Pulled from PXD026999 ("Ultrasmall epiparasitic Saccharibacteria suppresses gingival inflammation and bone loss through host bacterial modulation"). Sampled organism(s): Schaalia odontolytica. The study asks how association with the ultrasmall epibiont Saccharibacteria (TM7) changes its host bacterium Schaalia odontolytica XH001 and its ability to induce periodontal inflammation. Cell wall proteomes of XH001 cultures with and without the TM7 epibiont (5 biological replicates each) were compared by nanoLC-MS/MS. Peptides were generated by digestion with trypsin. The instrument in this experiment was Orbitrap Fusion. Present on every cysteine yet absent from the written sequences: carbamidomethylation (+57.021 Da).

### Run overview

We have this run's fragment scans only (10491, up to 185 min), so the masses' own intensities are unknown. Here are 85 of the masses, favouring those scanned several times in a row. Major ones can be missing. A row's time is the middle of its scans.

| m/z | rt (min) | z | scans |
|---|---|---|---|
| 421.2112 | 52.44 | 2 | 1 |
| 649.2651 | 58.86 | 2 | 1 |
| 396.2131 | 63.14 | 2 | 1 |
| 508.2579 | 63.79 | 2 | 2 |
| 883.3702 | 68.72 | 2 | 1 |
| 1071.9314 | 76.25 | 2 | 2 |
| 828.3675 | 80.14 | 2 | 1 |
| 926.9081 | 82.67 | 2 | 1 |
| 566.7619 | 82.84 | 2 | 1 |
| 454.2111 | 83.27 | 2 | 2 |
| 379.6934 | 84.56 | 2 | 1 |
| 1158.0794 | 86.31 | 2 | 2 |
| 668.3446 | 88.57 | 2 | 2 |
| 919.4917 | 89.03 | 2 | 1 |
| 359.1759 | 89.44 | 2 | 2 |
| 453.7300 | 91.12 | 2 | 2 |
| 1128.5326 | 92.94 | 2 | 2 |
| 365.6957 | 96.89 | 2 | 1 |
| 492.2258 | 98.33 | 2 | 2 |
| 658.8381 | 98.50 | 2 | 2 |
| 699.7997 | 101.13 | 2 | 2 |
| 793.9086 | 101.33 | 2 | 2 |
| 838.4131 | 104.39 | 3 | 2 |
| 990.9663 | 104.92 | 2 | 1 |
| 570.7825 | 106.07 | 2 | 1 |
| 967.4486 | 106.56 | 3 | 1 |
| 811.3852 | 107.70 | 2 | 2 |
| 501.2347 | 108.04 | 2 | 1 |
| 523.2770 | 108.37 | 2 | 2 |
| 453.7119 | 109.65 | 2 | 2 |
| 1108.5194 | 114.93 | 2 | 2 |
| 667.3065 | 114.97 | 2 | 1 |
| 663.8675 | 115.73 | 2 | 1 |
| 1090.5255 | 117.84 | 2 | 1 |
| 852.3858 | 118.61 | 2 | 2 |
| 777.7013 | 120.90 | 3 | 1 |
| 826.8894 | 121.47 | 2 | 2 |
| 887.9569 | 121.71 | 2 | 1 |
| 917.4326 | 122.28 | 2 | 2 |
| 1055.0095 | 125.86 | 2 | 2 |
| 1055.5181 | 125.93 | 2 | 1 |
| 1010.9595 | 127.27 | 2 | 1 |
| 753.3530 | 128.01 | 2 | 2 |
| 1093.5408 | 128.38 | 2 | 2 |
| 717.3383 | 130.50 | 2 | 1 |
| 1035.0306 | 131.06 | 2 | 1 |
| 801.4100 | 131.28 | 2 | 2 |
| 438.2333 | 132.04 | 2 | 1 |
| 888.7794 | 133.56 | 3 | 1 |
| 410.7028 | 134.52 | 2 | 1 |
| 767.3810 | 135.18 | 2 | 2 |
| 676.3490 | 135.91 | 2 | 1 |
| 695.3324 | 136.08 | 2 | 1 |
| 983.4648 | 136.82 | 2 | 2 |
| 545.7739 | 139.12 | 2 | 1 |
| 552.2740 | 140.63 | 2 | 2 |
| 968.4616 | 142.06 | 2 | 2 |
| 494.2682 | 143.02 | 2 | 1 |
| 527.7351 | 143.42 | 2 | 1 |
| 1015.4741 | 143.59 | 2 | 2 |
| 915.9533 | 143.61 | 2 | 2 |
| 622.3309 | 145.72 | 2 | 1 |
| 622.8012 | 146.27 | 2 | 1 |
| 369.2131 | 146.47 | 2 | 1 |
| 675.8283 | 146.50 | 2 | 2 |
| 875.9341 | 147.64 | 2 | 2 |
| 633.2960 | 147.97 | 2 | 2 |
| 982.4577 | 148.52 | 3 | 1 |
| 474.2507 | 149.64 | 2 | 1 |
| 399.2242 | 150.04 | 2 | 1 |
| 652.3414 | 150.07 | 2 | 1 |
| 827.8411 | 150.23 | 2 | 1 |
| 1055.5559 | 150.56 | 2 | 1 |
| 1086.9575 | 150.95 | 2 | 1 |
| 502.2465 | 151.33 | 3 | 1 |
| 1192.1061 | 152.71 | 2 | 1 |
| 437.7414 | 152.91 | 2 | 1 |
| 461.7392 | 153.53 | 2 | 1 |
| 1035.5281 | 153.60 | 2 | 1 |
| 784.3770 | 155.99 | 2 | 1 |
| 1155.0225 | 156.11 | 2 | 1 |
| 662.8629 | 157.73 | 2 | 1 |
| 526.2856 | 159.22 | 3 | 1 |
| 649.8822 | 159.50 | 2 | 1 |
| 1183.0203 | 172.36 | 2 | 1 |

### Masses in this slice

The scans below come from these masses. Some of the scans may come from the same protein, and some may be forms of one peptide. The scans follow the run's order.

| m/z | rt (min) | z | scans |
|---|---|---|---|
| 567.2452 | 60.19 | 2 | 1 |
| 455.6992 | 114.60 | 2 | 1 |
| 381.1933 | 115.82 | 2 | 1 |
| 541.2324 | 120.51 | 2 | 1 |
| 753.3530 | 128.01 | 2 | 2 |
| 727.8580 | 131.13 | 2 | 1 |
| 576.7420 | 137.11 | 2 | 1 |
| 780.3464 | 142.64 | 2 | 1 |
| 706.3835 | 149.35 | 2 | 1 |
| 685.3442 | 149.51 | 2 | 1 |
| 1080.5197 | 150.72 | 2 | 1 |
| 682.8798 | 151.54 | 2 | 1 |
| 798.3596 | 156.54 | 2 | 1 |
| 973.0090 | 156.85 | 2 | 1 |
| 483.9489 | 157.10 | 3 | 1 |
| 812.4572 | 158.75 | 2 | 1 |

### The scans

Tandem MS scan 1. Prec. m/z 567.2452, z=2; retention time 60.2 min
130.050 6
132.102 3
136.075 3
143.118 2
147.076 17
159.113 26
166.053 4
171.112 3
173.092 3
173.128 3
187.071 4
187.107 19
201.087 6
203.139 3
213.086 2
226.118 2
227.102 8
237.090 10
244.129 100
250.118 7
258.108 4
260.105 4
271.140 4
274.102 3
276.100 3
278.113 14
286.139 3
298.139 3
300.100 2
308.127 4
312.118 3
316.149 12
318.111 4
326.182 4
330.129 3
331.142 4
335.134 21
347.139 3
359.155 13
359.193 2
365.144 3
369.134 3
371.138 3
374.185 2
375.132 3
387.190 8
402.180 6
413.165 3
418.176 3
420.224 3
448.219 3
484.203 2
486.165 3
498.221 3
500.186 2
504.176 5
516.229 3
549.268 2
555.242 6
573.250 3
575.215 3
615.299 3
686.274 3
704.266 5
Peptide candidates:
  SVEAEGMADPQ: 99%
Source protein: Uncharacterized protein (APY09_00305, A0A0V8RXS7)
Labelled peaks:
- y1, 147.076
- y2, 244.129
- y3, 359.155
- b2, 187.107
- b3, 316.149
- b4, 387.190
- b5, 516.229
- b6, 573.250
- y1-NH3, 130.050
- y2-H2O, 226.118
- y2-NH3, 227.102
- y4-NH3, 413.165
- b3-H2O, 298.139
- b5-H2O, 498.221
- b6-H2O, 555.242
- b7-H2O, 686.274
- a2, 159.113
- a4, 359.193
- int. EA-CO, 173.092
- int. EG, 187.071
- int. EA, 201.087
- int. DP, 213.086
- int. AEG, 258.108
- int. GMA, 260.105
- int. EGM-H2O, 300.100
- int. EAE-H2O, 312.118
- int. EGM, 318.111
- int. EAE, 330.129
- int. GMAD, 375.132

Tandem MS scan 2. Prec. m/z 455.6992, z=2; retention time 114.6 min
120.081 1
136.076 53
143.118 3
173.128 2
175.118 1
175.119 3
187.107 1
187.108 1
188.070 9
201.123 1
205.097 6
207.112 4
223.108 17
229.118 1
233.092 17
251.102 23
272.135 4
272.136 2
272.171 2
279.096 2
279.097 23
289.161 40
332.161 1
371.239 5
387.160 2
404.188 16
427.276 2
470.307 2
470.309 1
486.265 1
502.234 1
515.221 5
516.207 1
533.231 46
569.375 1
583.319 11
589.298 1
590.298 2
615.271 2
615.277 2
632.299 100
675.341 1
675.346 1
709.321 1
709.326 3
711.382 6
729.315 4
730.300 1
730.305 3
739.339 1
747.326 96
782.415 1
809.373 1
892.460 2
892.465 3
Peptide candidates:
  YDVEDNR: 99%
Source protein: Uncharacterized protein (APY09_00305, A0A0V8RXS7)
Labelled peaks:
- y1, 175.119
- y2, 289.161
- y3, 404.188
- y4, 533.231
- y5, 632.299
- y6, 747.326
- b2, 279.097
- y2-NH3, 272.136
- y3-NH3, 387.160
- y4-H2O, 515.221
- y4-NH3, 516.207
- y5-NH3, 615.271
- y6-H2O, 729.315
- y6-NH3, 730.300
- a2, 251.102
- int. VE-CO, 201.123
- int. VE, 229.118
- Y immonium, 136.076

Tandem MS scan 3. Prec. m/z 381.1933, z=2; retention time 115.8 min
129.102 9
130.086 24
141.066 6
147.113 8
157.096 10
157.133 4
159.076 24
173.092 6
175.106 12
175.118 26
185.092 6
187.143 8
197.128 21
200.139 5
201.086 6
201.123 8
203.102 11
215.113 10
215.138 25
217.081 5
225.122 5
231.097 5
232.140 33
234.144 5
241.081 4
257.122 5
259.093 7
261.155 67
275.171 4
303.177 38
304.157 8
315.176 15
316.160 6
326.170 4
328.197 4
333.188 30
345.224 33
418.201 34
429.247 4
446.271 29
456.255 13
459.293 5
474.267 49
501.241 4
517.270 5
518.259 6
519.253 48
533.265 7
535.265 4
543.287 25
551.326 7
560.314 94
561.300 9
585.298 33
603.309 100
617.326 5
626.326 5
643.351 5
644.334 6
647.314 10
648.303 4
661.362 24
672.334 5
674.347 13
Peptide candidates:
  SAEEIGR: 99%
Source protein: SUF system NifU family Fe-S cluster assembly protein (FOC40_06485, A0A857AAT6)
Labelled peaks:
- y1, 175.118
- y2, 232.140
- y3, 345.224
- y4, 474.267
- y5, 603.309
- y6, 674.347
- b2, 159.076
- y2-NH3, 215.113
- y3-NH3, 328.197
- y4-H2O, 456.255
- y5-H2O, 585.298
- b2-H2O, 141.066

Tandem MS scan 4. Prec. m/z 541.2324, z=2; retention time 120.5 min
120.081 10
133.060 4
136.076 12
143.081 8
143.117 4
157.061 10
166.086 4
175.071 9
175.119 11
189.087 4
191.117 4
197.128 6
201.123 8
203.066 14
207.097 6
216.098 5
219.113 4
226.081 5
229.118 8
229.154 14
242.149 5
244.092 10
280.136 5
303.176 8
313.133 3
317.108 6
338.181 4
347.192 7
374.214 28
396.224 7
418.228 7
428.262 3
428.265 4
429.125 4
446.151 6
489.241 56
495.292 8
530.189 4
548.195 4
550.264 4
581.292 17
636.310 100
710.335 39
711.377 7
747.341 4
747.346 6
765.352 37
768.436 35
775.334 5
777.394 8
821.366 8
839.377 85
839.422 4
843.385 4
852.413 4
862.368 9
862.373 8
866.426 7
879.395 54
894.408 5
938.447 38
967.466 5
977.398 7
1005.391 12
Peptide candidates:
  SDNEFDAQR: 99%
Source protein: Uncharacterized protein (APY09_02135, A0A0V8RYZ1)
Labelled peaks:
- y1, 175.119
- y2, 303.176
- y3, 374.214
- y4, 489.241
- y5, 636.310
- y6, 765.352
- y7, 879.395
- b2, 203.066
- b3, 317.108
- b4, 446.151
- y6-H2O, 747.341
- y7-NH3, 862.368
- y8-NH3, 977.398
- b4-NH3, 429.125
- a2, 175.071
- int. NE-CO, 216.098
- int. NE-H2O, 226.081
- int. NE, 244.092
- F immonium, 120.081

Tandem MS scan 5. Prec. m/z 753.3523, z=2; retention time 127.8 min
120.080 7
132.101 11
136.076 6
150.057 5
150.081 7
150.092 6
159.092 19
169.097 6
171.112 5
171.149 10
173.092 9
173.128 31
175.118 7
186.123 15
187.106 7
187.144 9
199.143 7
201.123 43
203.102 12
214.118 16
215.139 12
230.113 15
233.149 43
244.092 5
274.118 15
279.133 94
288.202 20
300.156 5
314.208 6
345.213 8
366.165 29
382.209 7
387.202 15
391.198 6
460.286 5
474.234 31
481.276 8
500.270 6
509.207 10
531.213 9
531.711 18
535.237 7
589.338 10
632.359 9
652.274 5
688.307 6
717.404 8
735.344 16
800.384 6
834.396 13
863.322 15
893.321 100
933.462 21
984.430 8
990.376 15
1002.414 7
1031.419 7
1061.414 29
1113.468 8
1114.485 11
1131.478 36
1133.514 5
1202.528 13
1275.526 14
Peptide candidates:
  SLLGEGNEDSEAATL: 99%
Source protein: Uncharacterized protein (APY09_02135, A0A0V8RYZ1)
Labelled peaks:
- y1, 132.101
- y2, 233.149
- b2, 201.123
- b3, 314.208
- b5, 500.270
- b8, 800.384
- b11, 1131.478
- b12, 1202.528
- y2-H2O, 215.139
- y7-H2O, 688.307
- b10-H2O, 984.430
- b11-H2O, 1113.468
- a2, 173.128
- int. GEG, 244.092
- int. LGE, 300.156

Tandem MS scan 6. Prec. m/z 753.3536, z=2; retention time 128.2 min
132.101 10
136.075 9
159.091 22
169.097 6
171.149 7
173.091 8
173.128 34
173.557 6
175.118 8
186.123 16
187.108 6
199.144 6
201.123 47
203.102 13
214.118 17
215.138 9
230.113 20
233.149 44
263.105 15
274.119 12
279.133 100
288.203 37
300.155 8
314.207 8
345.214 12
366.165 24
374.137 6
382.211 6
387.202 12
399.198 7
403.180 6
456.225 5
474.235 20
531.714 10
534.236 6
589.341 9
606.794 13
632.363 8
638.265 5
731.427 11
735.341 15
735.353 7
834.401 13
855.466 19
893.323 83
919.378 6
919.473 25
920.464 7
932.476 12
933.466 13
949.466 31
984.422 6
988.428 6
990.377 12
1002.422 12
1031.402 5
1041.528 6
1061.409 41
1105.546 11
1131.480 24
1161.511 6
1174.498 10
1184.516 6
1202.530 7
Same precursor as scan 5 and at about the same time. The peaks in common include scan 5's b2, b3, b11, b12, y1 and y2.
Peptide candidates:
  SLLGEGNEDSEAATL: 99%
Source protein: Uncharacterized protein (APY09_02135, A0A0V8RYZ1)
Labelled peaks:
- y1, 132.101
- y2, 233.149
- b2, 201.123
- b3, 314.207
- b11, 1131.480
- b12, 1202.530
- y2-H2O, 215.138
- y10-H2O, 988.428
- y12-H2O, 1174.498
- b10-H2O, 984.422
- b12-H2O, 1184.516
- a2, 173.128
- int. LGE, 300.155

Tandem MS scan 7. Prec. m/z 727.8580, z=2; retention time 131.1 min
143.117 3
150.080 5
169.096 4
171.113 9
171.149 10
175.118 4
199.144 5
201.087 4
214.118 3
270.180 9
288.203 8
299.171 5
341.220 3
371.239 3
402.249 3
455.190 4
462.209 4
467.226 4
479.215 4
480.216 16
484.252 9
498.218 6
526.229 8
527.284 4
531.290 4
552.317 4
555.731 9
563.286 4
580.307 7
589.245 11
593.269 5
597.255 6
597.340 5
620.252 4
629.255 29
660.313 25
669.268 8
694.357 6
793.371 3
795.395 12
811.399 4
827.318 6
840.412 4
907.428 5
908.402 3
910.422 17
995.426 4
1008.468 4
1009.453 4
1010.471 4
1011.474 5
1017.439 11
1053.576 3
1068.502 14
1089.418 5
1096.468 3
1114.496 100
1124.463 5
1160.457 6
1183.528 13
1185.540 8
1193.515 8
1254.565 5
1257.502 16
Peptide candidates:
  VAVAPGGQDPCDLR: 99%
Source protein: DNA primase (dnaG, A0A2I1HZG0)
Labelled peaks:
- y1, 175.118
- y2, 288.203
- y5, 660.313
- y9, 1017.439
- y10, 1114.496
- y11, 1185.540
- y11++, 593.269
- b2, 171.113
- b3, 270.180
- b4, 341.220
- b7, 552.317
- b9, 795.395
- y10-H2O, 1096.468
- a2, 143.117
- int. PGGQD, 455.190

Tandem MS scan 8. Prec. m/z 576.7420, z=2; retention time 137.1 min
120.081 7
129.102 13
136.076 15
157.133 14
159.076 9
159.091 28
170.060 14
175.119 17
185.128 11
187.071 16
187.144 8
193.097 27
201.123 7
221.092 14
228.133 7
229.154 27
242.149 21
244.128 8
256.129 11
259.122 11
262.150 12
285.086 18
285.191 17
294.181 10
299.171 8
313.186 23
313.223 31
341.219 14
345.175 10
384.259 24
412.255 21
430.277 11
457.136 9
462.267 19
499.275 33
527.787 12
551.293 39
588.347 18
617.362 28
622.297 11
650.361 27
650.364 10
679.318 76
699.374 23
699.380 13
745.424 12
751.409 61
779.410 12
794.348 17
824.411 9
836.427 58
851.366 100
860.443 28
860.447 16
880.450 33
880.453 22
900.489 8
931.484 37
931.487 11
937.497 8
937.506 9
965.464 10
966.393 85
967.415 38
Peptide candidates:
  WDGDGCSISR: 99%
Source protein: SUF system NifU family Fe-S cluster assembly protein (FOC40_06485, A0A857AAT6)
Labelled peaks:
- y1, 175.119
- y2, 262.150
- y4, 462.267
- y5, 622.297
- y6, 679.318
- y7, 794.348
- y8, 851.366
- y9, 966.393
- W immonium, 159.091

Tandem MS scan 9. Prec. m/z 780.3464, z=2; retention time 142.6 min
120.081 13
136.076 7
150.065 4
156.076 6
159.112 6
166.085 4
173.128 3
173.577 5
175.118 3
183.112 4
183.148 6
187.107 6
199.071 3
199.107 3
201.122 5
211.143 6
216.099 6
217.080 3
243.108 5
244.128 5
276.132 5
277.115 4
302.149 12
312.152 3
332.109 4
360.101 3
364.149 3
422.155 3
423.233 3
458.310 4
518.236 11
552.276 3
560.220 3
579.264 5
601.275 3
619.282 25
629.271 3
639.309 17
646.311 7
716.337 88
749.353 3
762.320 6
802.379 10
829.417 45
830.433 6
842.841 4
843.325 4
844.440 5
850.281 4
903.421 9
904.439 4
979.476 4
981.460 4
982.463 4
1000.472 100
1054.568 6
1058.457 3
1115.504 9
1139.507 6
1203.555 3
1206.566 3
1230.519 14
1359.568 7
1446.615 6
Peptide candidates:
  LSEDDPTYSETFR: 99%
Source protein: DNA primase (dnaG, A0A2I1HZG0)
Labelled peaks:
- y1, 175.118
- y3, 423.233
- y4, 552.276
- y5, 639.309
- y6, 802.379
- y7, 903.421
- y8, 1000.472
- y9, 1115.504
- y10, 1230.519
- y11, 1359.568
- y12, 1446.615
- b2, 201.122
- b5, 560.220
- y8-H2O, 982.463
- b2-H2O, 183.112
- b3-H2O, 312.152
- a2, 173.128
- int. SED, 332.109
- int. EDD, 360.101
- F immonium, 120.081
- Y immonium, 136.076

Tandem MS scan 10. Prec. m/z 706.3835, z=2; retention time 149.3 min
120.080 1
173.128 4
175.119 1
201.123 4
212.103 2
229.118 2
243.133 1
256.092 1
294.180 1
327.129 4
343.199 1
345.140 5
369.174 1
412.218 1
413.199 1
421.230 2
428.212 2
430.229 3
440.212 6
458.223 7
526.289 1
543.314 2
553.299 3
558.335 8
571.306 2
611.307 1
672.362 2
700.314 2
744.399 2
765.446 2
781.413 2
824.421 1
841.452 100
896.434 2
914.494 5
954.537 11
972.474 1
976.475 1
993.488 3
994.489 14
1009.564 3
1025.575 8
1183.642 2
Peptide candidates:
  LDGTAIPADLGGVGR: 99%
Source protein: D-inositol-3-phosphate glycosyltransferase (mshA, A0A2X0VAT9)
Labelled peaks:
- y1, 175.119
- y6, 558.335
- y8, 744.399
- y9, 841.452
- y9++, 421.230
- y10, 954.537
- y11, 1025.575
- y13, 1183.642
- b2, 229.118
- b5, 458.223
- b6, 571.306
- y9-NH3, 824.421
- b4-H2O, 369.174
- b5-H2O, 440.212
- b6-H2O, 553.299
- a2, 201.123
- a5, 430.229
- a6, 543.314
- int. GTAI, 343.199
- int. DGTA, 345.140

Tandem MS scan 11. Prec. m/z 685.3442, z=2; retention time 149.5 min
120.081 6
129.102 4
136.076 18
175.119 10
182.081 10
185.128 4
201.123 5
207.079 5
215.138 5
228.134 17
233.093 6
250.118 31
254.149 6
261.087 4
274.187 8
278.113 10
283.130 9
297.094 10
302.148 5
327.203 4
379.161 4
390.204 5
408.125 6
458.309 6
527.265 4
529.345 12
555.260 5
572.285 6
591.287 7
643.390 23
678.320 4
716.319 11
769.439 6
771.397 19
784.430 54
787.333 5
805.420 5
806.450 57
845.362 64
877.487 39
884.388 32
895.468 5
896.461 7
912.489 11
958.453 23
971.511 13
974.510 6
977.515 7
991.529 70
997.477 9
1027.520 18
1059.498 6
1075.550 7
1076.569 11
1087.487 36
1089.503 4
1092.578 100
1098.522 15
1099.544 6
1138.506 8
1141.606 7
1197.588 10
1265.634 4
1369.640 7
Peptide candidates:
  ATVTLPHAGEVSGM: 90%
Source protein: Isopentenyl-diphosphate delta-isomerase (APY09_03340, A0A0V8RZG0)
Labelled peaks:
- y2, 207.079
- y8, 787.333
- y9, 884.388
- y10, 997.477
- y11, 1098.522
- y12, 1197.588
- b11, 1076.569
- b3-H2O, 254.149

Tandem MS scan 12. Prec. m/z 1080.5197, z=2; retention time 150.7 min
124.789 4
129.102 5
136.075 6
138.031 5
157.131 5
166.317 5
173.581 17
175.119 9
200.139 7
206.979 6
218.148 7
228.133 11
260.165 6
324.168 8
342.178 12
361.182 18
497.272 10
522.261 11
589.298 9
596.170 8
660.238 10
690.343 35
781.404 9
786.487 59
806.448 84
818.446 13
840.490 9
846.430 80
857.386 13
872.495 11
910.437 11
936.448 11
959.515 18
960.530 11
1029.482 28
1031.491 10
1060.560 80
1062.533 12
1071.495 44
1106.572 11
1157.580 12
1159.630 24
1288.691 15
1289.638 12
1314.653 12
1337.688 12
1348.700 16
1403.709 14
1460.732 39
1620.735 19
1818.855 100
Peptide candidates:
  QVNPTCGDEVTLGVTLDGER: 99%
Source protein: SUF system NifU family Fe-S cluster assembly protein (FOC40_06485, A0A857AAT6)
Labelled peaks:
- y1, 175.119
- y3, 361.182
- y5, 589.298
- y6, 690.343
- y8, 846.430
- y9, 959.515
- y10, 1060.560
- y11, 1159.630
- y12, 1288.691
- y13, 1403.709
- y14, 1460.732
- y15, 1620.735
- y17, 1818.855
- b2, 228.133
- b3, 342.178
- b3-H2O, 324.168
- b5-H2O, 522.261
- a2, 200.139
- parent-H2O++, 1071.495

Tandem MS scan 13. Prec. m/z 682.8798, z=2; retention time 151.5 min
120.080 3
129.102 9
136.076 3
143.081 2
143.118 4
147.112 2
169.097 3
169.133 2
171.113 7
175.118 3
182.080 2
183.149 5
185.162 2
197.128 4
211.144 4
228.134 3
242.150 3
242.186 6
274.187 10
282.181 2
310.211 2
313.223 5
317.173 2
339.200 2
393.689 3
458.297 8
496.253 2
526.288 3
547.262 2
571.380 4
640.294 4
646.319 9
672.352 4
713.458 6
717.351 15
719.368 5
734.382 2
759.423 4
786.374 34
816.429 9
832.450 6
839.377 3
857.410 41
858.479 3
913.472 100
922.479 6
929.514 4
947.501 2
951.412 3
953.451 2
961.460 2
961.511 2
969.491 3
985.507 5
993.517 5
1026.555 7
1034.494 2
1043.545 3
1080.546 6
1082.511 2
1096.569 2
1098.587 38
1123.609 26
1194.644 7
Peptide candidates:
  AVAPLPVAGEADVR: 99%
Source protein: DNA primase (dnaG, A0A2I1HZG0)
Labelled peaks:
- y1, 175.118
- y2, 274.187
- y6, 646.319
- y7, 717.351
- y9, 913.472
- y10, 1026.555
- y11, 1123.609
- y12, 1194.644
- b2, 171.113
- b3, 242.150
- b4, 339.200
- a2, 143.118
- int. AP, 169.097
- int. PV-CO, 169.133
- int. PL-CO, 183.149
- int. PV, 197.128
- int. PL, 211.144
- int. VAG, 228.134
- int. APL, 282.181
- int. LPV, 310.211

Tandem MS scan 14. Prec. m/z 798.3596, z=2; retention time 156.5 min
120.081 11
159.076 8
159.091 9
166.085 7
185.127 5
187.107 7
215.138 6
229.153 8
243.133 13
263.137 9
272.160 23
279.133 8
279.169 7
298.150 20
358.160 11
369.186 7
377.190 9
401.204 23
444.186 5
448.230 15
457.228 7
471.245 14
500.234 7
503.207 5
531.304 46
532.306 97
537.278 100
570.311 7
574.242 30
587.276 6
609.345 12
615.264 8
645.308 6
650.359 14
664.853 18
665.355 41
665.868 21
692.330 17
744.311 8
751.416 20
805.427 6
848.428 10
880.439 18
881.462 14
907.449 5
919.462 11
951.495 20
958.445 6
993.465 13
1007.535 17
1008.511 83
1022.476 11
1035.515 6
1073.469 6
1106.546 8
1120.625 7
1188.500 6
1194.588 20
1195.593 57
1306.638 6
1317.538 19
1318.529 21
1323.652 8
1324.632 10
Peptide candidates:
  GDKSDAPSSLDDELF: 90%
Source protein: Uncharacterized protein (APY09_02135, A0A0V8RYZ1)
Labelled peaks:
- y1, 166.085
- y2, 279.169
- b5, 503.207
- b6, 574.242
- b10, 958.445
- b11, 1073.469
- b12, 1188.500
- b13, 1317.538
- F immonium, 120.081

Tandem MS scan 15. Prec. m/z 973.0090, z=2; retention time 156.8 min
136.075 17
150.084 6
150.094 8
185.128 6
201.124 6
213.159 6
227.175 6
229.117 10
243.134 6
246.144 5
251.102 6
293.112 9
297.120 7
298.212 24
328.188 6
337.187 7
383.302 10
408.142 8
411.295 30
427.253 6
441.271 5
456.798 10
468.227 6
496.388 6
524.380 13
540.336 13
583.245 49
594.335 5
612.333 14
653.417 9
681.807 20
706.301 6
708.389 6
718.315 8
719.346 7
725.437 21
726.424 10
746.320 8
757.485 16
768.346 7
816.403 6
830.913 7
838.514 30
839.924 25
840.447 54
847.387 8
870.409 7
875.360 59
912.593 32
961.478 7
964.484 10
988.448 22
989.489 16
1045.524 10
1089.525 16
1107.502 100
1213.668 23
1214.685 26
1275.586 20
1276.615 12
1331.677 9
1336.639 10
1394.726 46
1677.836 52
Peptide candidates:
  IIALIEGQPPAAMDYELT: 80%
Source protein: Uncharacterized protein (APY09_00305, A0A0V8RXS7), if the peptide is right
Labelled peaks:
- y10, 1107.502
- b2, 227.175
- b3, 298.212
- b4, 411.295
- b5, 524.380
- b6, 653.417
- a4, 383.302
- a5, 496.388
- parent-NH3++, 964.484
- int. PPAA, 337.187
- int. DYE, 408.142
- int. ALIE, 427.253
- int. PPAAM, 468.227
- Y immonium, 136.075

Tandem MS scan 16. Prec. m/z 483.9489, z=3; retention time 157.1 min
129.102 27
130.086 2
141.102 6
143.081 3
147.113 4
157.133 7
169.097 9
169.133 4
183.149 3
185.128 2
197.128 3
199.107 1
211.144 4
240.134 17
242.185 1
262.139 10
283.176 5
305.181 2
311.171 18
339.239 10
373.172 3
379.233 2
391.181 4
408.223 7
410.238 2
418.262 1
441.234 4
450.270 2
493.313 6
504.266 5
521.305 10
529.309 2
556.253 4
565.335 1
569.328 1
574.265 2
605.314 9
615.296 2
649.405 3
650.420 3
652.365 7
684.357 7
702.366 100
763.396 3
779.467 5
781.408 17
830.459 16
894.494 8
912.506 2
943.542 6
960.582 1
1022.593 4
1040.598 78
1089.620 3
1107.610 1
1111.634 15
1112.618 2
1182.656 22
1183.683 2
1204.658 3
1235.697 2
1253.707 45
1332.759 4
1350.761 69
Peptide candidates:
  VPAAAPLKPTIEDK: 99%
Source protein: Uncharacterized protein (APY09_02135, A0A0V8RYZ1)
Labelled peaks:
- y1, 147.113
- y2, 262.139
- y3, 391.181
- y4, 504.266
- y5, 605.314
- y6, 702.366
- y7, 830.459
- y8, 943.542
- y9, 1040.598
- y10, 1111.634
- y12, 1253.707
- y13, 1350.761
- b2, 197.128
- b5, 410.238
- b13++, 652.365
- y1-H2O, 129.102
- y1-NH3, 130.086
- y3-H2O, 373.172
- y6-H2O, 684.357
- y9-H2O, 1022.593
- y12-H2O, 1235.697
- y13-H2O, 1332.759
- a2, 169.133
- int. PA-CO, 141.102
- int. AA, 143.081
- int. PA, 169.097
- int. PL-CO, 183.149
- int. PT, 199.107
- int. PL, 211.144
- int. PAA, 240.134
- int. LK, 242.185
- int. PAAA, 311.171
- int. PLK, 339.239
- int. PAAAP, 408.223
- int. PTIE, 441.234
- int. PAAAPL, 521.305
- int. PLKPTI, 650.420

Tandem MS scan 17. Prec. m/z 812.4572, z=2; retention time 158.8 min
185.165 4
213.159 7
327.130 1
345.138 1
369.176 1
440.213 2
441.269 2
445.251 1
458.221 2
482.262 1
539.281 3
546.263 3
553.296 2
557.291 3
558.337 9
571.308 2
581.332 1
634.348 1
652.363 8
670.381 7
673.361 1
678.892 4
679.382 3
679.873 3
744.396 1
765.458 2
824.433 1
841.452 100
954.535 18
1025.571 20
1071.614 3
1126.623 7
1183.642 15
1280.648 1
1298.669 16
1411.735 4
Compared with scan 10, the neutral mass is about 212.15 Da heavier. Shared peaks include scan 10's y6, y8, y9, y10, y11 and y13. Shifted by that mass: scan 10's b2 to 441.269 (b4 here), b5 to 670.381 (b7 here).
Peptide candidates:
  VLLDGTAIPADLGGVGR: 99%
Source protein: D-inositol-3-phosphate glycosyltransferase (mshA, A0A2X0VAT9)
Labelled peaks:
- y5, 445.251
- y6, 558.337
- y7, 673.361
- y8, 744.396
- y9, 841.452
- y10, 954.535
- y11, 1025.571
- y12, 1126.623
- y13, 1183.642
- y14, 1298.669
- b2, 213.159
- b4, 441.269
- b7, 670.381
- y14-H2O, 1280.648
- b6-H2O, 581.332
- b7-H2O, 652.363
- a2, 185.165
- int. DGTA, 345.138

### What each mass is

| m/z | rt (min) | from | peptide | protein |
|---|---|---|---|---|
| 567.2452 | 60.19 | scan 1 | SVEAEGMADPQ | Uncharacterized protein (A0A0V8RXS7) |
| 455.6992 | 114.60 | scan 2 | YDVEDNR | Uncharacterized protein (A0A0V8RXS7) |
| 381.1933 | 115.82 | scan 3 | SAEEIGR | SUF system NifU family Fe-S cluster assembly protein (A0A857AAT6) |
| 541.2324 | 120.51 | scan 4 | SDNEFDAQR | Uncharacterized protein (A0A0V8RYZ1) |
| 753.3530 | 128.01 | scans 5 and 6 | SLLGEGNEDSEAATL | Uncharacterized protein (A0A0V8RYZ1) |
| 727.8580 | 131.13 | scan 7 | VAVAPGGQDPCDLR | dnaG |
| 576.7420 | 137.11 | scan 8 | WDGDGCSISR | SUF system NifU family Fe-S cluster assembly protein (A0A857AAT6) |
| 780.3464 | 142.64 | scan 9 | LSEDDPTYSETFR | dnaG |
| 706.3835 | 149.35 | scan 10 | LDGTAIPADLGGVGR | mshA |
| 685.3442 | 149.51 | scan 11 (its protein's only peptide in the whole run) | ATVTLPHAGEVSGM | Isopentenyl-diphosphate delta-isomerase (A0A0V8RZG0) (rests on one peptide) |
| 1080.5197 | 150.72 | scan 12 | QVNPTCGDEVTLGVTLDGER | SUF system NifU family Fe-S cluster assembly protein (A0A857AAT6) |
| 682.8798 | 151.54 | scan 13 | AVAPLPVAGEADVR | dnaG |
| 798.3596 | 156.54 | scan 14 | GDKSDAPSSLDDELF | Uncharacterized protein (A0A0V8RYZ1) |
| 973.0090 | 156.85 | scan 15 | IIALIEGQPPAAMDYELT (uncertain) | Uncharacterized protein (A0A0V8RXS7), if the peptide is right |
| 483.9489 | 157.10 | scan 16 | VPAAAPLKPTIEDK | Uncharacterized protein (A0A0V8RYZ1) |
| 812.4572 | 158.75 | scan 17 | VLLDGTAIPADLGGVGR | mshA |

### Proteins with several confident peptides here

- Scans 1 and 2: 2 peptides of Uncharacterized protein (APY09_00305, A0A0V8RXS7). These scans cover residues 71-81 and 152-158 of its 272 residues. Scan 15 may belong here too.
- Scans 3, 8 and 12: 3 peptides of SUF system NifU family Fe-S cluster assembly protein (FOC40_06485, A0A857AAT6). These scans cover residues 34-53, 59-68 and 82-88 of its 158 residues.
- Scans 4, 5, 6, 14 and 16: 4 peptides of Uncharacterized protein (APY09_02135, A0A0V8RYZ1). These scans cover residues 2-10, 64-77, 363-377 and 387-401 of its 595 residues.
- Scans 7, 9 and 13: 3 peptides of DNA primase (dnaG, A0A2I1HZG0). These scans cover residues 357-370, 587-600 and 629-641 of its 657 residues.
- Scans 10 and 17: 2 peptides of D-inositol-3-phosphate glycosyltransferase (mshA, A0A2X0VAT9). These scans cover residues 17-33 of its 387 residues.